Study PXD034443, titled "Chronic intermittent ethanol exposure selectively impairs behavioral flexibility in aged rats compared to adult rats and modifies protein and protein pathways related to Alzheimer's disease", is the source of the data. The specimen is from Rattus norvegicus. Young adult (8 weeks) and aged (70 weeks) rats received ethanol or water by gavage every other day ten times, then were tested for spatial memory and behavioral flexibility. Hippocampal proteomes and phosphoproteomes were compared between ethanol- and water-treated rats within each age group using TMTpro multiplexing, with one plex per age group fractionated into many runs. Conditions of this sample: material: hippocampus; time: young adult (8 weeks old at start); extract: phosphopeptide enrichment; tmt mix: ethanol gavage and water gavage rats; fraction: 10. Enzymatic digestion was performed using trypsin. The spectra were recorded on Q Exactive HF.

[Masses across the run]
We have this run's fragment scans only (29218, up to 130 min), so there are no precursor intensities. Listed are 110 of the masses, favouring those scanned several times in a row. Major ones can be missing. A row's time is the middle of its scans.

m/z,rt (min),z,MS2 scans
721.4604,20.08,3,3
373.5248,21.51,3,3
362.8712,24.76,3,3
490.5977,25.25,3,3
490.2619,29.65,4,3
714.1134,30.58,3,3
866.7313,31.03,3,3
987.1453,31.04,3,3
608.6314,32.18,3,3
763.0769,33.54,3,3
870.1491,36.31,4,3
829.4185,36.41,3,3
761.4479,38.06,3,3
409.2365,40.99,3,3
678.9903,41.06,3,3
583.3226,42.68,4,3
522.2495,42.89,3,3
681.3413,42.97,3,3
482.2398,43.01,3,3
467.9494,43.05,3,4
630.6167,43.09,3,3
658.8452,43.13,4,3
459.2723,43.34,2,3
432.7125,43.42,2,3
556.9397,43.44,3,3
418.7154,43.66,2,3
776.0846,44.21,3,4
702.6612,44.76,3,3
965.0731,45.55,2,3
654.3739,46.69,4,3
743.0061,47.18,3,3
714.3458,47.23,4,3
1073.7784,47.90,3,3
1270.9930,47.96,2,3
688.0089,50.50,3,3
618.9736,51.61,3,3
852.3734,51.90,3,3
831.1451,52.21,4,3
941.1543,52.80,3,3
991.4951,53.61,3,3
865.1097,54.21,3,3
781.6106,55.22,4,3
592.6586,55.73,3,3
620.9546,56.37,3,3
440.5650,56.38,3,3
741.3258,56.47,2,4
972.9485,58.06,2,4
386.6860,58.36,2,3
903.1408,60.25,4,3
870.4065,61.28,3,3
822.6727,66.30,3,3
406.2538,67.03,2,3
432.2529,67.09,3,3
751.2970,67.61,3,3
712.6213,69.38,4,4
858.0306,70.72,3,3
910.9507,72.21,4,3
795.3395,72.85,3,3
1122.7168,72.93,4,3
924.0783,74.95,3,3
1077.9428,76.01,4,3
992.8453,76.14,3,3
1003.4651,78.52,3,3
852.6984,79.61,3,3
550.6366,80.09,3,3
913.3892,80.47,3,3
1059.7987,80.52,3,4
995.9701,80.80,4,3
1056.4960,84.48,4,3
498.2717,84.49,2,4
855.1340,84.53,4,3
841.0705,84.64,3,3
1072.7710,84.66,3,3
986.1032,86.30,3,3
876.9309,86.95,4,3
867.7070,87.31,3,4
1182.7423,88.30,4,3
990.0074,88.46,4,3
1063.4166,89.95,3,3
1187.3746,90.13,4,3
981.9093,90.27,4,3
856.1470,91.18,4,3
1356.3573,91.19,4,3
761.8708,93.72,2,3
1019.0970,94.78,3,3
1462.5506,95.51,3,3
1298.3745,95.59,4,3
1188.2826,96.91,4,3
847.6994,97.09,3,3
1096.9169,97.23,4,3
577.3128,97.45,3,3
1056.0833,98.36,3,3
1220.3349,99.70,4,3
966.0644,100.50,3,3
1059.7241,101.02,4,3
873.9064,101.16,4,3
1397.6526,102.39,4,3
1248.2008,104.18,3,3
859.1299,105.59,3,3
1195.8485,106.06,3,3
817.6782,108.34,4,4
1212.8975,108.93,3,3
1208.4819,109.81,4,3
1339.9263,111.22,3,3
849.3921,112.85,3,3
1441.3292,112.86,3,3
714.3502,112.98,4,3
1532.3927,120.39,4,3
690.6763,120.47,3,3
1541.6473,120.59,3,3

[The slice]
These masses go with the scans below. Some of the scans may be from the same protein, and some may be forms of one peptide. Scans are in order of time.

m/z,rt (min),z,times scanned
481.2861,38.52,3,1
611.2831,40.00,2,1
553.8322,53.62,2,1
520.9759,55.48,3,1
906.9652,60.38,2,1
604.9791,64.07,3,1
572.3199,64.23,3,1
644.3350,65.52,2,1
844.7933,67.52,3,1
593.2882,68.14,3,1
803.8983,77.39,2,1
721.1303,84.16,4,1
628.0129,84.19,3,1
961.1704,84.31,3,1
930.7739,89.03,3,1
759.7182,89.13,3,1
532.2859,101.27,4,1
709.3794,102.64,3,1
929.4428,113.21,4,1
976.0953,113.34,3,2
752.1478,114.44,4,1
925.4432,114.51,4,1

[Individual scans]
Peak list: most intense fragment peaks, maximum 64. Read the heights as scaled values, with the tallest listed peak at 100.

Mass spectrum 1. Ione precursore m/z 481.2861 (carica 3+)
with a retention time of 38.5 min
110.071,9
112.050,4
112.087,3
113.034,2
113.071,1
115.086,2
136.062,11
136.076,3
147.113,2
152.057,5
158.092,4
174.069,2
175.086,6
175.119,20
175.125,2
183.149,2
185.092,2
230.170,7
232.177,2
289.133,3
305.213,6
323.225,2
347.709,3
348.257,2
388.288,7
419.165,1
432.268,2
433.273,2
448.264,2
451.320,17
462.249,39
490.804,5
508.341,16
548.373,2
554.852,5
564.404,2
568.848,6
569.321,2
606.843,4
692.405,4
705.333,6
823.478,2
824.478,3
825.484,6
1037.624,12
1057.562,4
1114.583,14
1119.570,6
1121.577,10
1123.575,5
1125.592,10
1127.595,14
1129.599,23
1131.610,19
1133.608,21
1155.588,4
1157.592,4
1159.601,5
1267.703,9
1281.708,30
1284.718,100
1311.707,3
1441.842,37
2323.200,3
Ions assigned:
y1 175.12
y4 462.25
y7 705.33
b4++ 490.80
b5 1037.62
b6++ 568.85
y1-NH3 158.09
y2-NH3 289.13
precursor 1441.84
imm R-NH3 112.09
whole tag 305.21
Top hit: (tmtpro)-K(tmtpro)GADGVMR
Chance of being right: 98%
Protein: Clathrin coat assembly protein AP180 (Snap91, Q05140)

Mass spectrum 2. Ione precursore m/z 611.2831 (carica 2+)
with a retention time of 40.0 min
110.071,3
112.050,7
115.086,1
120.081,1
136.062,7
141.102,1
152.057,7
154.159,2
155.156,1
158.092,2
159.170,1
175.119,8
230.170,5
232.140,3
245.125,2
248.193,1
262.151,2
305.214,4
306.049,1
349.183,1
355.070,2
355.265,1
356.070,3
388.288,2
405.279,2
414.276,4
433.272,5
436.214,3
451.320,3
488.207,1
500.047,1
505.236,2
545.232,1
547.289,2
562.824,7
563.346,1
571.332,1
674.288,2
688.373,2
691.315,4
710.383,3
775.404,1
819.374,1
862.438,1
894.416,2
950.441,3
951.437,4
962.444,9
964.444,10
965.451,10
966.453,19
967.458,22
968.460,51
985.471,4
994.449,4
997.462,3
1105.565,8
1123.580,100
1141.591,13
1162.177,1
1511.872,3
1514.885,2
Ions assigned:
y1 175.12
y2 262.15
y3 349.18
y4 436.21
b1 433.27
y1-NH3 158.09
y2-NH3 245.13
y5-H3PO4 505.24
y6-H3PO4 691.32
b3-H3PO4 688.37
b4-H3PO4 775.40
b5-H3PO4 862.44
a1 405.28
whole tag 305.21
Top hit: (tmtpro)-QWS(ph)SSSR
Chance of being right: 90%
Protein: Membrane-associated phosphatidylinositol transfer protein 1 (Pitpnm1, Q5U2N3)

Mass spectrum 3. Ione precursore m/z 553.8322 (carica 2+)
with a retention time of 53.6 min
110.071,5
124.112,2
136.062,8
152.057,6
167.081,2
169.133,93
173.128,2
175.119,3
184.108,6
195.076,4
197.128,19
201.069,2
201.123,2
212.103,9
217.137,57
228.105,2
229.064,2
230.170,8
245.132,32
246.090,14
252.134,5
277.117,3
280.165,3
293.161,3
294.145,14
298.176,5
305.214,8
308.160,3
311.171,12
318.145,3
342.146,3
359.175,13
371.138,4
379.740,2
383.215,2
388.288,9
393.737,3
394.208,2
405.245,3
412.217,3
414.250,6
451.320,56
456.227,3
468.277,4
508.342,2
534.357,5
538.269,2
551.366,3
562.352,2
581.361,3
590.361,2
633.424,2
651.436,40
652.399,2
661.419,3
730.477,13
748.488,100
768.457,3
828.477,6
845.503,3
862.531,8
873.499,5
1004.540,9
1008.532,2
Ions assigned:
y1 451.32
y3 651.44
y4 748.49
y5 862.53
b2 245.13
b3 359.18
b4 456.23
y2-H2O 534.36
y3-H2O 633.42
y4-H2O 730.48
y5-NH3 845.50
b3-NH3 342.15
b5-NH3 538.27
a2 217.14
int PV-CO 169.13
int VT-CO 173.13
int NP-CO 184.11
int PV 197.13
int VT 201.12
int NP 212.10
int MN 246.09
int PVT-H2O 280.17
int PVT 298.18
int NPV 311.17
int NPVT 412.22
whole tag 305.21
Top hit: LMNPVTK(tmtpro)
Chance of being right: 85%
Protein: Vesicular glutamate transporter 1 (Slc17a7, Q62634)

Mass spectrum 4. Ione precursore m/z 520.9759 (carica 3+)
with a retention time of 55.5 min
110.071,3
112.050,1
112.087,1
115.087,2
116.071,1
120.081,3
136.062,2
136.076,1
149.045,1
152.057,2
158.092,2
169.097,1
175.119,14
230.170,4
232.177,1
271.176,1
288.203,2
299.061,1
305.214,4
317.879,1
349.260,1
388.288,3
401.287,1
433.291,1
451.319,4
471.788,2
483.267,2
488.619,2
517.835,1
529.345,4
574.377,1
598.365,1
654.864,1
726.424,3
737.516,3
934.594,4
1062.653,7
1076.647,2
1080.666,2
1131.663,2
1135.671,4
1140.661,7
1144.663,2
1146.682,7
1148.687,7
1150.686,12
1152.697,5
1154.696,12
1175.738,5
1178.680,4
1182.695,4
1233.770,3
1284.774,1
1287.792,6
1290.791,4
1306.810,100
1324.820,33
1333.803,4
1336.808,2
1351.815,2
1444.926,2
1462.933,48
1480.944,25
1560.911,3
Ions assigned:
y1 175.12
y2 288.20
y3 401.29
y4 529.35
b1 737.52
b2++ 433.29
y1-NH3 158.09
y2-NH3 271.18
y5-H3PO4 598.37
y6-H3PO4 726.42
b3-H3PO4 934.59
b4-H3PO4 1062.65
b5-H3PO4 1175.74
precursor 1560.91
imm R-NH3 112.09
whole tag 305.21
Top hit: (tmtpro)-K(tmtpro)QS(ph)QLLR
Chance of being right: 90%
Protein: Membrane-associated phosphatidylinositol transfer protein 1 (Pitpnm1, Q5U2N3)

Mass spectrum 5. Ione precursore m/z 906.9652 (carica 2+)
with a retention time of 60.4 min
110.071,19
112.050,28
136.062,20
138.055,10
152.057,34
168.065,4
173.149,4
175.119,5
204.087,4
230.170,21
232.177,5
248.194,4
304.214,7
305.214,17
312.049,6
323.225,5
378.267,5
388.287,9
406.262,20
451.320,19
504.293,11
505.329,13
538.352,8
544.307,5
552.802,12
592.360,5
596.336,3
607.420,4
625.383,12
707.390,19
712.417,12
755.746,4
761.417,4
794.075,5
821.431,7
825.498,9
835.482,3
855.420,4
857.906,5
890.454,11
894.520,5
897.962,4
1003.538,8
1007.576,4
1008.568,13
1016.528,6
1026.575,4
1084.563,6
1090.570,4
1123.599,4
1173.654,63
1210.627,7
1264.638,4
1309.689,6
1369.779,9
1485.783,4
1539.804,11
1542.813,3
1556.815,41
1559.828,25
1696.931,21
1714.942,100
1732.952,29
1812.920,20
Ions assigned:
y1 451.32
y2 538.35
y3 625.38
y4 712.42
y5 825.50
b1 406.26
b2 505.33
b3 592.36
b4 707.39
b5 821.43
y6-H3PO4 894.52
y7-H3PO4 1008.57
y8-H3PO4 1123.60
y9-H3PO4 1210.63
y10-H3PO4 1309.69
b6-H3PO4 890.45
b7-H3PO4 1003.54
b8-H3PO4 1090.57
b10-H3PO4 1264.64
a1 378.27
precursor-H2O++ 897.96
precursor 1812.92
whole tag 305.21
Top hit: (tmtpro)-TVSDNS(ph)LSSSK(tmtpro)
Chance of being right: 99%
Protein: Formin-binding protein 1 (Fnbp1, Q8R511)

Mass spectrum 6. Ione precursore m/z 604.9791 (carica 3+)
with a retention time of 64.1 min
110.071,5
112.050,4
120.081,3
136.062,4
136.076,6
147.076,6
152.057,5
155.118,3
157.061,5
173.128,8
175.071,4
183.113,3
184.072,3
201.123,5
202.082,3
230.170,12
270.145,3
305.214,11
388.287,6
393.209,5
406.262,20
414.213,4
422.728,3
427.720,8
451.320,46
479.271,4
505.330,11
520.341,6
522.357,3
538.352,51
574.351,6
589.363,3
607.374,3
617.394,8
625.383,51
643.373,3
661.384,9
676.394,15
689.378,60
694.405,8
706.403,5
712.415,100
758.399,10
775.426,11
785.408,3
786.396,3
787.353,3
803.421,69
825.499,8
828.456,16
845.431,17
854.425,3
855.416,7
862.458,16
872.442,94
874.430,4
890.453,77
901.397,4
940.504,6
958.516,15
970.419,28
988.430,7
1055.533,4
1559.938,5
Same neutral mass as scan 5, at another charge, but 4 min later. A modification may sit on another residue here, which would move the fragments between the two sites. Recurring here: that scan's b1, b2, y1, y2, y3, y4 and y5.
Ions assigned:
y1 451.32
y2 538.35
y3 625.38
y4 712.42
y5 825.50
b1 406.26
b2 505.33
b4 787.35
b5 901.40
b6 988.43
y2-H2O 520.34
y3-H2O 607.37
y4-H2O 694.41
b3-H3PO4 574.35
b4-H3PO4 689.38
b5-H3PO4 803.42
b6-H3PO4 890.45
b6-H2O 970.42
int SS-CO 147.08
int SS-H2O 157.06
int SL-CO 173.13
int SS 175.07
int SL-H2O 183.11
int NS-H2O 184.07
int SL 201.12
int NS 202.08
whole tag 305.21
Top hit: (tmtpro)-TVS(ph)DNSLSSSK(tmtpro)
Chance of being right: 99%
Protein: Formin-binding protein 1 (Fnbp1, Q8R511)

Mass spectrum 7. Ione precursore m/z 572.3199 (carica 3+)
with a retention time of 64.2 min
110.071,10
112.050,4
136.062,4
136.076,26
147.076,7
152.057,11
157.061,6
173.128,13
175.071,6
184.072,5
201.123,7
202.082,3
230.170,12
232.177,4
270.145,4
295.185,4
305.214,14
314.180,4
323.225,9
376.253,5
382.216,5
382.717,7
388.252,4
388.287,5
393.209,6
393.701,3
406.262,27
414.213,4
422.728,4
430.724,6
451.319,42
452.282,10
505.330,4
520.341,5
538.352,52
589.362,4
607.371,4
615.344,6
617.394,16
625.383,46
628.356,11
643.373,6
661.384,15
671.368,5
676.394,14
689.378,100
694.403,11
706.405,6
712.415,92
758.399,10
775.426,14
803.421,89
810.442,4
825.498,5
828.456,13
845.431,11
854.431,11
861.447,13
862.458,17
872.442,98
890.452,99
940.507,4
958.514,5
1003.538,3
Compared with scan 6, the neutral mass is about 97.98 Da lighter. Shared peaks include that scan's b1, b2, y1, y2, y3, y4 and y5. Moved by the same mass: scan 6's b4 to 689.38, b5 to 803.42, b6 to 890.45.
Ions assigned:
y1 451.32
y2 538.35
y3 625.38
y4 712.42
y5 825.50
b1 406.26
b2 505.33
b4 689.38
b5 803.42
b6 890.45
b7 1003.54
y2-H2O 520.34
y3-H2O 607.37
y4-H2O 694.40
b4-H2O 671.37
b6-H2O 872.44
a4 661.38
a5 775.43
a6 862.46
int SS-CO 147.08
int SS-H2O 157.06
int SL-CO 173.13
int SS 175.07
int NS-H2O 184.07
int SL 201.12
int NS 202.08
whole tag 305.21
Top hit: (tmtpro)-TVS(-h2o)DNSLSSSK(tmtpro)
Chance of being right: 80%
Other candidates: (tmtpro)-TVSD(-h2o)NSLSSSK(tmtpro) - 10%
Protein: Formin-binding protein 1 (Fnbp1, Q8R511)

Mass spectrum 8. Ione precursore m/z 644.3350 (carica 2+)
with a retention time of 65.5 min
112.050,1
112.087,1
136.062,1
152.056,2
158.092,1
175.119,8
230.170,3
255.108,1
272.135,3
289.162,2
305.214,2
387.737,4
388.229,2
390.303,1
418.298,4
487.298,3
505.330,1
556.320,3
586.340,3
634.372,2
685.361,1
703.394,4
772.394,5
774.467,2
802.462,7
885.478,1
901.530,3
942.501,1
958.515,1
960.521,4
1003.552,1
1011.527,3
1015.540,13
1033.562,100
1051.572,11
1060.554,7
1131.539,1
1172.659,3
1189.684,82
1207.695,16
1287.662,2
Ions assigned:
y1 175.12
y2 289.16
y3 388.23
y4 487.30
b1 418.30
b2 505.33
b3 634.37
y1-NH3 158.09
y2-NH3 272.14
y5-H3PO4 556.32
y6-H3PO4 685.36
y7-H3PO4 772.39
b4-H3PO4 703.39
b5-H3PO4 802.46
b6-H3PO4 901.53
a1 390.30
precursor 1287.66
imm R-NH3 112.09
whole tag 305.21
Top hit: (tmtpro)-LSES(ph)VVNR
Chance of being right: 99%
Protein: MICOS complex subunit Mic25 (Chchd6, D4A7N1)

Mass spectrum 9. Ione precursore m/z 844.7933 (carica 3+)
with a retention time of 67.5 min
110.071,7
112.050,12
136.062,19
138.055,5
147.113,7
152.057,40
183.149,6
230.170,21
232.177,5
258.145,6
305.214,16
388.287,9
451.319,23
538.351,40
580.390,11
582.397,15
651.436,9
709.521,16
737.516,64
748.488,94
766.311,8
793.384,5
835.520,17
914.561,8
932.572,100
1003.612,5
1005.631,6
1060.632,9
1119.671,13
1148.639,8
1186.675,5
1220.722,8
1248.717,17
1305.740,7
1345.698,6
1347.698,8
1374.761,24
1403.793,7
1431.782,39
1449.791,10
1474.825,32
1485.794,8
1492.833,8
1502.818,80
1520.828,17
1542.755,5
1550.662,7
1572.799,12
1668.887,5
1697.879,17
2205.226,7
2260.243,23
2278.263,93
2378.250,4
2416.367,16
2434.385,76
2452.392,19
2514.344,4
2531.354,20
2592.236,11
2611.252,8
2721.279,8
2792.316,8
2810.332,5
Ions assigned:
y1 451.32
y2 538.35
y3 651.44
y4 748.49
y5 835.52
y6 932.57
y7 1003.61
y8 1060.63
b1 737.52
b4 1005.63
b5 1119.67
b6 1248.72
b7 1305.74
y6-H2O 914.56
y10-H3PO4 1186.68
b8-H3PO4 1374.76
b9-H3PO4 1431.78
b10-H3PO4 1502.82
a1 709.52
a6 1220.72
whole tag 305.21
Top hit: (tmtpro)-K(tmtpro)PGNNEGS(ph)GAPSPLSK(tmtpro)
Chance of being right: 99%
Protein: Clathrin coat assembly protein AP180 (Snap91, Q05140)

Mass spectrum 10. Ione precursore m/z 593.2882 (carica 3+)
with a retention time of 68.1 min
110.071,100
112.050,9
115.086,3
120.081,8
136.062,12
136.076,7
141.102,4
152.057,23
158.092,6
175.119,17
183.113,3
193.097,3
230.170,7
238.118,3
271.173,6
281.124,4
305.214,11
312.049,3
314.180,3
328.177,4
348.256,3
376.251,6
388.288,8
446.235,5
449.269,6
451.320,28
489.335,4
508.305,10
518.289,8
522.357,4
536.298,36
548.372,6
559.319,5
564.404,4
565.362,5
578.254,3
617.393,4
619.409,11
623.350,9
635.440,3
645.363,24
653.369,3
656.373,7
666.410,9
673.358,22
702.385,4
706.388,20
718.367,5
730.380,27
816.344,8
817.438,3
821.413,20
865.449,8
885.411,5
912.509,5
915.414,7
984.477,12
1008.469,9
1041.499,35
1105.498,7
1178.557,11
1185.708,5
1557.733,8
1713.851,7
Ions assigned:
y1 175.12
y5 623.35
y7 885.41
y9 1105.50
b2 449.27
b3 536.30
b4 673.36
b5 730.38
b7 1008.47
b8++ 578.25
y1-NH3 158.09
y2-NH3 271.17
y6-CH4SO 706.39
y7-CH4SO 821.41
y8-CH4SO 984.48
y9-CH4SO 1041.50
y10-CH4SO 1178.56
b3-H2O 518.29
b4-H2O++ 328.18
a3 508.31
a4 645.36
a5 702.39
imm H 110.07
imm F 120.08
imm Y 136.08
whole tag 305.21
Top hit: (tmtpro)-SGSHGYDM(ox)STFIR
Chance of being right: 99%
Protein: Clathrin coat assembly protein AP180 (Snap91, Q05140)

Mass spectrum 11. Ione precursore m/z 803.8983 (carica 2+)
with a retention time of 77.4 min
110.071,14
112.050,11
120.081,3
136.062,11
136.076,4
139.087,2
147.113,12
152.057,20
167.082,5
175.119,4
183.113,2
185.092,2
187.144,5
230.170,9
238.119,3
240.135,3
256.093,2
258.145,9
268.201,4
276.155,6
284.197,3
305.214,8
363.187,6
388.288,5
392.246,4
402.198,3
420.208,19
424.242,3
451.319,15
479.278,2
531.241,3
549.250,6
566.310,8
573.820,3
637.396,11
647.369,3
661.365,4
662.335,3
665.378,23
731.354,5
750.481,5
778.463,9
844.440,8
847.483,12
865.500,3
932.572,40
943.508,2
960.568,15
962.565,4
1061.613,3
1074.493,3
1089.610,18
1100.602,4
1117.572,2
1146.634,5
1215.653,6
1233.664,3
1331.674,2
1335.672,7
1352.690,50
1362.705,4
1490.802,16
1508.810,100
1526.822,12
Ions assigned: none
Top hit: unidentified

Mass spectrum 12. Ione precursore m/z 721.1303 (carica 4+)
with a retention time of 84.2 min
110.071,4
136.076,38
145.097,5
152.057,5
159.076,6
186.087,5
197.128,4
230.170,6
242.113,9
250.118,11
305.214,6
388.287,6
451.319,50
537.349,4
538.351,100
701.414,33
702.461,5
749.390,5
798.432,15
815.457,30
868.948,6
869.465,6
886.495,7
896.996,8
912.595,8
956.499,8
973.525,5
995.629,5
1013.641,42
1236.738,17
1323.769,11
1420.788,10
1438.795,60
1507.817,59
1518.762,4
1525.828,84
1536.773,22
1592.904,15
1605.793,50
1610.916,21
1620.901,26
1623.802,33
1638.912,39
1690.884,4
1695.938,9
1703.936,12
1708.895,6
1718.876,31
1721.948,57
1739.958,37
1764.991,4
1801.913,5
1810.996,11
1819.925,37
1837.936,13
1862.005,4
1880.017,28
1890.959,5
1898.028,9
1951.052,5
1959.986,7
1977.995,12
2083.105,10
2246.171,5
Ions assigned:
y1 451.32
y2 538.35
y3 701.41
y4 815.46
y5 886.50
y6 973.53
b3 702.46
b5 912.60
b6 1013.64
b11 1536.77
b12 1623.80
b13++ 868.95
b14 1837.94
y4-NH3 798.43
y5-NH3 869.47
y6-NH3 956.50
b6-H2O 995.63
b9-H3PO4 1236.74
b10-H3PO4 1323.77
b11-H3PO4 1438.80
b11-H2O 1518.76
b12-H3PO4 1525.83
b12-H2O 1605.79
b13-H3PO4 1638.91
b13-H2O 1718.88
b14-H3PO4 1739.96
b14-H2O 1819.93
b15-H3PO4 1811.00
b15-H2O 1890.96
b16-H3PO4 1898.03
b16-H2O 1978.00
b18-H3PO4 2083.11
b19-H3PO4 2246.17
int AS 159.08
int AN 186.09
imm Y 136.08
whole tag 305.21
Top hit: (tmtpro)-LQRPLTPGS(ph)SDSLTASANYSK(tmtpro)
Chance of being right: 85%
Other candidates: (tmtpro)-LQRPLTPGSS(ph)DSLTASANYSK(tmtpro) - 10%
Protein: Triple functional domain protein (Trio, F1M0Z1)

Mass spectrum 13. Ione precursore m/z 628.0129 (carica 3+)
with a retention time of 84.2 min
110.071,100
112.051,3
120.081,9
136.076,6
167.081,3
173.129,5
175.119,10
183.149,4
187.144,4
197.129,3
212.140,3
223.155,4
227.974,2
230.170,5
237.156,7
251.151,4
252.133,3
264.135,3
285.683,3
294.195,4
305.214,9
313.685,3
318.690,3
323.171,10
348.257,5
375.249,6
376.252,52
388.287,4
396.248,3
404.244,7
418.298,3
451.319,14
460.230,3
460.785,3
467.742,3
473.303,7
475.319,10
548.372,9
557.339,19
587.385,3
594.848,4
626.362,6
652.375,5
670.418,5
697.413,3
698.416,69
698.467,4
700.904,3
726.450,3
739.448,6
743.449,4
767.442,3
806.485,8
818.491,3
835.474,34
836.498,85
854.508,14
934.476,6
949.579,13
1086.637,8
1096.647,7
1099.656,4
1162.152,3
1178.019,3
Ions assigned:
y1 175.12
y5 557.34
y8 934.48
y8++ 467.74
b1 376.25
b2 473.30
b4 698.42
b5 835.47
y6-H3PO4 626.36
y6-H3PO4++ 313.69
y7-H3PO4 739.45
y8-H3PO4 836.50
y9-H3PO4 949.58
y10-H3PO4 1086.64
a1 348.26
a4 670.42
int HL-CO 223.16
int HL 251.15
int PPQ 323.17
int PPQH 460.23
imm H 110.07
whole tag 305.21
Top hit: (tmtpro)-APPQHLPLS(ph)PALTR
Chance of being right: 99%
Protein: Neuronal acetylcholine receptor subunit alpha-4 (Chrna4, P09483)

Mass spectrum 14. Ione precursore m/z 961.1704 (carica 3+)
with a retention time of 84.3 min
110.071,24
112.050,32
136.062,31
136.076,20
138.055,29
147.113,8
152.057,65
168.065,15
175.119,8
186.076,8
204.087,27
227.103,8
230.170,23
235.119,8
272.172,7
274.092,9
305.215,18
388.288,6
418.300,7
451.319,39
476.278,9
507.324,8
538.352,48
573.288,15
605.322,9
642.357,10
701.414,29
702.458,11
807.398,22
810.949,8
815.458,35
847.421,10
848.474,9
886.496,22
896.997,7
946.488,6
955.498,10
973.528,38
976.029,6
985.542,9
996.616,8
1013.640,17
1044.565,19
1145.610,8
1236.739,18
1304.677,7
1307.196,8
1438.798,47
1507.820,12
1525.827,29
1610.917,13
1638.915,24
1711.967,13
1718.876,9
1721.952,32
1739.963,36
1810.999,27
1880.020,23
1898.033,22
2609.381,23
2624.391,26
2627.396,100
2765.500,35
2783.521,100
Same neutral mass as scan 12, in a different charge state and at about the same time. Shared peaks include scan 12's b3, b6, y1, y2, y3, y4, y5 and y6.
Ions assigned:
y1 451.32
y2 538.35
y3 701.41
y4 815.46
y5 886.50
y6 973.53
y7 1044.57
y8 1145.61
b1 418.30
b3 702.46
b6 1013.64
b6++ 507.32
b6-NH3 996.62
b9-H3PO4 1236.74
b11-H3PO4 1438.80
b12-H3PO4 1525.83
b13-H3PO4 1638.92
b13-H2O 1718.88
b14-H3PO4 1739.96
b15-H3PO4 1811.00
b16-H3PO4 1898.03
precursor-NH3+++ 955.50
imm Y 136.08
whole tag 305.22
Top hit: (tmtpro)-LQRPLTPGS(ph)SDSLTASANYSK(tmtpro)
Chance of being right: 65%
Other candidates: (tmtpro)-LQRPLTPGSS(ph)DSLTASANYSK(tmtpro) - 30%; (tmtpro)-LQRPLTPGSSDS(ph)LTASANYSK(tmtpro) - 5%
Protein: Triple functional domain protein (Trio, F1M0Z1)

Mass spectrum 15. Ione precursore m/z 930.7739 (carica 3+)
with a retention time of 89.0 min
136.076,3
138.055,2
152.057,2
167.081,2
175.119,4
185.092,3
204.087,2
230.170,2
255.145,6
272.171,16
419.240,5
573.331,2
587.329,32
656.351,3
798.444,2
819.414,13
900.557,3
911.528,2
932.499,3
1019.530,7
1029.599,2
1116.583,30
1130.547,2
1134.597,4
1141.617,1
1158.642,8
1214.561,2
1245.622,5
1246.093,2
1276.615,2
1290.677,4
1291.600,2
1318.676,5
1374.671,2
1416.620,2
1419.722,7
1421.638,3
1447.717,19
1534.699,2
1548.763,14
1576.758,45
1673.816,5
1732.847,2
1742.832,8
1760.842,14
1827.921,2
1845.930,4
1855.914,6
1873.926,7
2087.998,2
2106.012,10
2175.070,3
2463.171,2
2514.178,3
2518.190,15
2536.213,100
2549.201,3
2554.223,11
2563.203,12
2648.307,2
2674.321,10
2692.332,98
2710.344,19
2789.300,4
Ions assigned:
y1 175.12
y2 272.17
y3 419.24
y5 587.33
y10 1214.56
b6 1029.60
b7 1158.64
b8 1318.68
b9 1447.72
b10 1576.76
b11 1673.82
b12 1760.84
b13 1873.93
y2-NH3 255.15
y6-H3PO4 656.35
y7-H3PO4 819.41
y8-H3PO4 932.50
y9-H3PO4 1019.53
y10-H3PO4 1116.58
y11-H3PO4 1245.62
y12-H3PO4 1374.67
y13-H3PO4 1534.70
b2-NH3 573.33
b4-NH3 798.44
b5-NH3 911.53
b7-NH3 1141.62
b12-H2O 1742.83
b13-H2O 1855.91
b15-H3PO4 2106.01
a8 1290.68
a9 1419.72
a10 1548.76
a12 1732.85
a13 1845.93
int PS-H2O 167.08
int PS 185.09
imm Y 136.08
Top hit: (tmtpro)-ERPQLTEC(cam)EEPSIYS(ph)PAFPR
Chance of being right: 99%
Protein: Membrane-associated phosphatidylinositol transfer protein 1 (Pitpnm1, Q5U2N3)

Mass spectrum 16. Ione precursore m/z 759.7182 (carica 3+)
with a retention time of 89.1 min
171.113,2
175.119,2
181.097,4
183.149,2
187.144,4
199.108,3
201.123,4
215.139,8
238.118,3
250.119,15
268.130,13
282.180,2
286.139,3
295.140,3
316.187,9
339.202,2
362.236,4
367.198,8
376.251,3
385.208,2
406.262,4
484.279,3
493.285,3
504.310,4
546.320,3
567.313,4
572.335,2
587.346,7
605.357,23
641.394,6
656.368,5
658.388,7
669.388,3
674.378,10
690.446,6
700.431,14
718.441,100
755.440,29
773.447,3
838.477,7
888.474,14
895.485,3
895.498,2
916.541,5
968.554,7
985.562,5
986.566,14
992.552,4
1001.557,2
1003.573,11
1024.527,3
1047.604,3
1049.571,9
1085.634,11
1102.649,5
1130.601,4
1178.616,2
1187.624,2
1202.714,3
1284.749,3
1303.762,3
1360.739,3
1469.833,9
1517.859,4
Ions assigned:
y1 175.12
y6 658.39
y7 755.44
b1 362.24
b3 546.32
b4 674.38
b5 773.45
b6 888.47
b7 1001.56
b8 1130.60
b9 1187.62
y8-H3PO4 838.48
y9-H3PO4 895.50
y10-H3PO4 992.55
y11-H3PO4 1049.57
y12-H3PO4 1178.62
b4-H2O 656.37
int TTL 316.19
int PTTLA 484.28
Top hit: (tmtpro)-GPSQVDLEGPGT(ph)PPTTLAR
Chance of being right: 99%
Protein: Membrane-associated phosphatidylinositol transfer protein 1 (Pitpnm1, Q5U2N3)

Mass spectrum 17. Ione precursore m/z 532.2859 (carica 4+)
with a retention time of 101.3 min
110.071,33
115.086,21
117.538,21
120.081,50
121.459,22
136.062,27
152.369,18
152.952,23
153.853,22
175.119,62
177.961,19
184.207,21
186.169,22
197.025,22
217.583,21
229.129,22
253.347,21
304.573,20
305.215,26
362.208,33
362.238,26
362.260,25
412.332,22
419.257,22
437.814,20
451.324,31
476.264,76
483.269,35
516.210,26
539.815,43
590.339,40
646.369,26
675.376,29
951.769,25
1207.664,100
Ions assigned:
y1 175.12
y4 476.26
y6 646.37
b3++ 362.21
b5++ 483.27
b6++ 539.82
b7 1207.66
y2-NH3 229.13
imm F 120.08
whole tag 305.22
Top hit: (tmtpro)-RFDEILEASDGIMVAR
Chance of being right: 90%
Protein: Pyruvate kinase PKM (Pkm, P11980)

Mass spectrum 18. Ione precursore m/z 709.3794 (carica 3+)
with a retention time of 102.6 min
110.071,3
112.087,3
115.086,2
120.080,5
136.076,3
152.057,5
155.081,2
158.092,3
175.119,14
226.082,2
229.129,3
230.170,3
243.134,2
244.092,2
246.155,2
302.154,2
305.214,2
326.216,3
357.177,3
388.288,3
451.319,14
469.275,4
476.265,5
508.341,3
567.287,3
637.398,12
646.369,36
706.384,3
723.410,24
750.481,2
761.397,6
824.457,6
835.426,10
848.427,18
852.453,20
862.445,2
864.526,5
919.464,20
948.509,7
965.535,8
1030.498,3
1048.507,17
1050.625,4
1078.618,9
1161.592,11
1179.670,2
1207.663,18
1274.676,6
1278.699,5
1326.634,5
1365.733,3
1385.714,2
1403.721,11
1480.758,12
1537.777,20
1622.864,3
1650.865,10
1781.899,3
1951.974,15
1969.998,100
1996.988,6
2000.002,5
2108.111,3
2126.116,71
The same neutral mass as scan 17, in a different charge state. Shared peaks include that scan's b7, y1, y4 and y6.
Ions assigned:
y1 175.12
y2 246.16
y4 476.27
y6 646.37
y7 761.40
y8 848.43
y9 919.46
y10 1048.51
y11 1161.59
y12 1274.68
y13 1403.72
b3 723.41
b4 852.45
b5 965.54
b6 1078.62
b7 1207.66
b8 1278.70
b9 1365.73
b10 1480.76
b11 1537.78
b12 1650.87
b13 1781.90
y1-NH3 158.09
y2-NH3 229.13
y10-H2O 1030.50
y13-H2O 1385.71
b3-NH3 706.38
b4-NH3 835.43
b5-NH3 948.51
a4 824.46
a6 1050.63
a7 1179.67
a12 1622.86
precursor 2126.12
int EI 243.13
int GIM 302.15
imm R-NH3 112.09
imm F 120.08
whole tag 305.21
Top hit: (tmtpro)-RFDEILEASDGIMVAR
Chance of being right: 99%
Protein: Pyruvate kinase PKM (Pkm, P11980)

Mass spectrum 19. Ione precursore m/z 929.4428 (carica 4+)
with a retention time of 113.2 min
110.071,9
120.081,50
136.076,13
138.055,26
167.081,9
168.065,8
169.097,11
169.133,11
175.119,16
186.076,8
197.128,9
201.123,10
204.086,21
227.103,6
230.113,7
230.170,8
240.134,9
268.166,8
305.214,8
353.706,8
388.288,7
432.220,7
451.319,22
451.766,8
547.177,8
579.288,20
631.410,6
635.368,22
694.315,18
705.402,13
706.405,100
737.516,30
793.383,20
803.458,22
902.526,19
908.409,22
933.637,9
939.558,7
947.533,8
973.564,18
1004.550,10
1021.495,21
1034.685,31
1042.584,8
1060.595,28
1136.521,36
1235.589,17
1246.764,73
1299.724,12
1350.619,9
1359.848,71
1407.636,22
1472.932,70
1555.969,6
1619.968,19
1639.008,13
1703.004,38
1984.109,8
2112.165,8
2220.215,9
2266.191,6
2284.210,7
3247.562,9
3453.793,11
Ions assigned:
y1 175.12
y4 432.22
y5 579.29
y6 694.32
y7 793.38
y8 908.41
y9 1021.50
y10 1136.52
y11 1235.59
y12 1350.62
y13 1407.64
b1 737.52
b3 933.64
b4 1034.69
b6 1246.76
b7 1359.85
b8 1472.93
b9 1619.97
b9-CH4SO 1555.97
b10-H3PO4 1703.00
int PV-CO 169.13
int PV 197.13
int VT 201.12
imm F 120.08
whole tag 305.21
Top hit: (tmtpro)-K(tmtpro)PVTPDLLM(ox)T(ph)PS(ph)DQGDVDLDVDFAADR
Chance of being right: 99%
Protein: Sodium-dependent proline transporter (Slc6a7, P28573)

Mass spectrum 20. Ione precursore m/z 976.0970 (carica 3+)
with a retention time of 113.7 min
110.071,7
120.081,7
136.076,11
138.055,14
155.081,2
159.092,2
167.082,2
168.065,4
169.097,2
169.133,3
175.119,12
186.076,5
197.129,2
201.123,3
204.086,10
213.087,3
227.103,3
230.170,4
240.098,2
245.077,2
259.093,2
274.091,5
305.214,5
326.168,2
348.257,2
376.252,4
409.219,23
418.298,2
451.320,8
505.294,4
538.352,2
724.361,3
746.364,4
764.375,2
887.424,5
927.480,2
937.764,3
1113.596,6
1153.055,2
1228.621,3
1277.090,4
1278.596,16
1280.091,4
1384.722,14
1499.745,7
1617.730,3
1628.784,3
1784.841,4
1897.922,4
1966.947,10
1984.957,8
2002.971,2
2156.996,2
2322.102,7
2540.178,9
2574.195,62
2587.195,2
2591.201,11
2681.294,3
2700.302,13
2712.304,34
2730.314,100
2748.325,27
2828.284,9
Ions assigned:
y1 175.12
y3 409.22
y6 724.36
y7 887.42
y9 1113.60
y10 1228.62
y11 1384.72
y12 1499.75
y13 1628.78
b1 376.25
b2 505.29
b5 764.38
y15-H3PO4 1784.84
y16-H3PO4 1897.92
b5-H2O 746.36
a1 348.26
imm Y 136.08
whole tag 305.21
Top hit: (tmtpro)-AESGDS(ph)LSS(ph)EDRDLLYSIDAYR
Chance of being right: 30%
Other candidates: (tmtpro)-AESGDS(ph)LS(ph)SEDRDLLYSIDAYR - 30%; (tmtpro)-AES(ph)GDSLS(ph)SEDRDLLYSIDAYR - 15%; (tmtpro)-AES(ph)GDSLSS(ph)EDRDLLYSIDAYR - 15%
Protein: Anillin, actin binding protein (Anln, A0A8I6AE50)

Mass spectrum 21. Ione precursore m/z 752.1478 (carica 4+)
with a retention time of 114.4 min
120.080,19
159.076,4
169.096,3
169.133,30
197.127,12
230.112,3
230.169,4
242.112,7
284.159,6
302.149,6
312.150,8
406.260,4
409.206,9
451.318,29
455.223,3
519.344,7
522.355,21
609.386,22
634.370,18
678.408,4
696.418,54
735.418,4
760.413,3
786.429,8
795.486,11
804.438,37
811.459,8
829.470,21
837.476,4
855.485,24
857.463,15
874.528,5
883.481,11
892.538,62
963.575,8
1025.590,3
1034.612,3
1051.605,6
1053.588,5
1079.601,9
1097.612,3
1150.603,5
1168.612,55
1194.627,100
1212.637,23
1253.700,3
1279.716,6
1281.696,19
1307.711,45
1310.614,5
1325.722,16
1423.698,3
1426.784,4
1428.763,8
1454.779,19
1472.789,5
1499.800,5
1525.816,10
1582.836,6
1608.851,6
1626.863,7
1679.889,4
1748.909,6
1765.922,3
Ions assigned:
y1 451.32
y2 522.36
y3 609.39
y4 696.42
y5 795.49
y6 892.54
y7 963.58
y8 1034.61
b1 406.26
b2 519.34
b3 634.37
b4 735.42
b9 1310.61
b10 1423.70
y4-H2O 678.41
y6-H2O 874.53
b5-H3PO4 804.44
b8-H3PO4 1097.61
b9-H3PO4 1212.64
b10-H3PO4 1325.72
b11-H3PO4 1472.79
int AS 159.08
int AP 169.10
int PV-CO 169.13
int PV 197.13
int ASA 230.11
int PVS 284.16
int PPVD 409.21
imm F 120.08
Top hit: (tmtpro)-TIDTS(ph)PPVDIFATASAAAPVSSAK(tmtpro)
Chance of being right: 98%
Protein: Clathrin coat assembly protein AP180 (Snap91, Q05140)

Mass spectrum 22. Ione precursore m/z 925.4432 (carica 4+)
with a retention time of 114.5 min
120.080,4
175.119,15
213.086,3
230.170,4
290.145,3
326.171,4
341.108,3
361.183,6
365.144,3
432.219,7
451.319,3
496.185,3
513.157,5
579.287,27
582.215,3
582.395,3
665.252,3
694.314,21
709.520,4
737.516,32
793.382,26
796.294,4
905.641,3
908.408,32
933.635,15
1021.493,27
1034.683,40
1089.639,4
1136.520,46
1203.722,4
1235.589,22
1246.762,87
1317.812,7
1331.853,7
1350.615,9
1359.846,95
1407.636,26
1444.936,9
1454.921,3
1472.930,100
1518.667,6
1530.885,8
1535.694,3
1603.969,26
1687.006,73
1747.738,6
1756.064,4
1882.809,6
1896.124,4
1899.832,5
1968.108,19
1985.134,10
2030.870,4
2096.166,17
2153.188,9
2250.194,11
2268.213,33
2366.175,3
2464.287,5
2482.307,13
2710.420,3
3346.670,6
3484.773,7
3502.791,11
Compared with scan 19, the neutral mass is about 16.00 Da lighter. Shared peaks include scan 19's y6, y7, y8, y9, y10, y11, y12 and y13. Shifted by that mass: that scan's b9 to 1603.97.
Ions assigned:
y1 175.12
y2 290.15
y3 361.18
y4 432.22
y5 579.29
y6 694.31
y7 793.38
y8 908.41
y9 1021.49
y10 1136.52
y11 1235.59
y12 1350.62
y13 1407.64
y14 1535.69
b1 737.52
b3 933.64
b4 1034.68
b6 1246.76
b7 1359.85
b8 1472.93
b9 1603.97
y14-NH3 1518.67
b8-H2O 1454.92
b10-H3PO4 1687.01
b16-H3PO4 2366.18
a1 709.52
a3 905.64
a7 1331.85
a8 1444.94
int PD 213.09
int PDL 326.17
imm F 120.08
Top hit: (tmtpro)-K(tmtpro)PVTPDLLMT(ph)PS(ph)DQGDVDLDVDFAADR
Chance of being right: 99%
Protein: Sodium-dependent proline transporter (Slc6a7, P28573)

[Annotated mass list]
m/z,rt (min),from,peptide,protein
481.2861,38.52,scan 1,(tmtpro)-K(tmtpro)GADGVMR,Snap91
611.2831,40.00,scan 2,(tmtpro)-QWS(ph)SSSR,Pitpnm1
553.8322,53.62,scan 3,LMNPVTK(tmtpro),Slc17a7
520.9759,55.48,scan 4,(tmtpro)-K(tmtpro)QS(ph)QLLR,Pitpnm1
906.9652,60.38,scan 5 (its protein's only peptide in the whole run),(tmtpro)-TVSDNS(ph)LSSSK(tmtpro),Fnbp1 (rests on one peptide)
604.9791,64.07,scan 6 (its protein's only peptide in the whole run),(tmtpro)-TVS(ph)DNSLSSSK(tmtpro),Fnbp1 (rests on one peptide)
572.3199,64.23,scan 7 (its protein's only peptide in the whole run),(tmtpro)-TVS(-h2o)DNSLSSSK(tmtpro) (site uncertain),Fnbp1 (rests on one peptide)
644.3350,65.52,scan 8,(tmtpro)-LSES(ph)VVNR,Chchd6
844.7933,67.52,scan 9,(tmtpro)-K(tmtpro)PGNNEGS(ph)GAPSPLSK(tmtpro),Snap91
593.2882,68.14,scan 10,(tmtpro)-SGSHGYDM(ox)STFIR,Snap91
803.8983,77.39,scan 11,not assigned,-
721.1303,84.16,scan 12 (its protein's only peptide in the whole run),(tmtpro)-LQRPLTPGS(ph)SDSLTASANYSK(tmtpro) (site uncertain),Trio (rests on one peptide)
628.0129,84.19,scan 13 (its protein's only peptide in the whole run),(tmtpro)-APPQHLPLS(ph)PALTR,Chrna4 (rests on one peptide)
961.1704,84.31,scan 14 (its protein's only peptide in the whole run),(tmtpro)-LQRPLTPGS(ph)SDSLTASANYSK(tmtpro) (site uncertain),Trio (rests on one peptide)
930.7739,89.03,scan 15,(tmtpro)-ERPQLTEC(cam)EEPSIYS(ph)PAFPR,Pitpnm1
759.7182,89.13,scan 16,(tmtpro)-GPSQVDLEGPGT(ph)PPTTLAR,Pitpnm1
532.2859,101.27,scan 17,(tmtpro)-RFDEILEASDGIMVAR,Pkm
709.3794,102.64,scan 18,(tmtpro)-RFDEILEASDGIMVAR,Pkm
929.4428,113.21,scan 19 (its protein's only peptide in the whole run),(tmtpro)-K(tmtpro)PVTPDLLM(ox)T(ph)PS(ph)DQGDVDLDVDFAADR,Slc6a7 (rests on one peptide)
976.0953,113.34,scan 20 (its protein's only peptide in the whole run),(tmtpro)-AESGDS(ph)LSS(ph)EDRDLLYSIDAYR (site uncertain),Anln (rests on one peptide)
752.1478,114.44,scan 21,(tmtpro)-TIDTS(ph)PPVDIFATASAAAPVSSAK(tmtpro),Snap91
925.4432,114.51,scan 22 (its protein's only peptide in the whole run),(tmtpro)-K(tmtpro)PVTPDLLMT(ph)PS(ph)DQGDVDLDVDFAADR,Slc6a7 (rests on one peptide)

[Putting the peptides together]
- Scans 1, 9, 10 and 21: 4 peptides of Clathrin coat assembly protein AP180 (Snap91, Q05140). These scans cover residues 113-125, 150-157, 289-304 and 321-344 of its 915 residues.
- Scans 2, 4, 15 and 16: 4 peptides of Membrane-associated phosphatidylinositol transfer protein 1 (Pitpnm1, Q5U2N3). These scans cover residues 308-314, 880-899, 1201-1207 and 1210-1228 of its 1242 residues.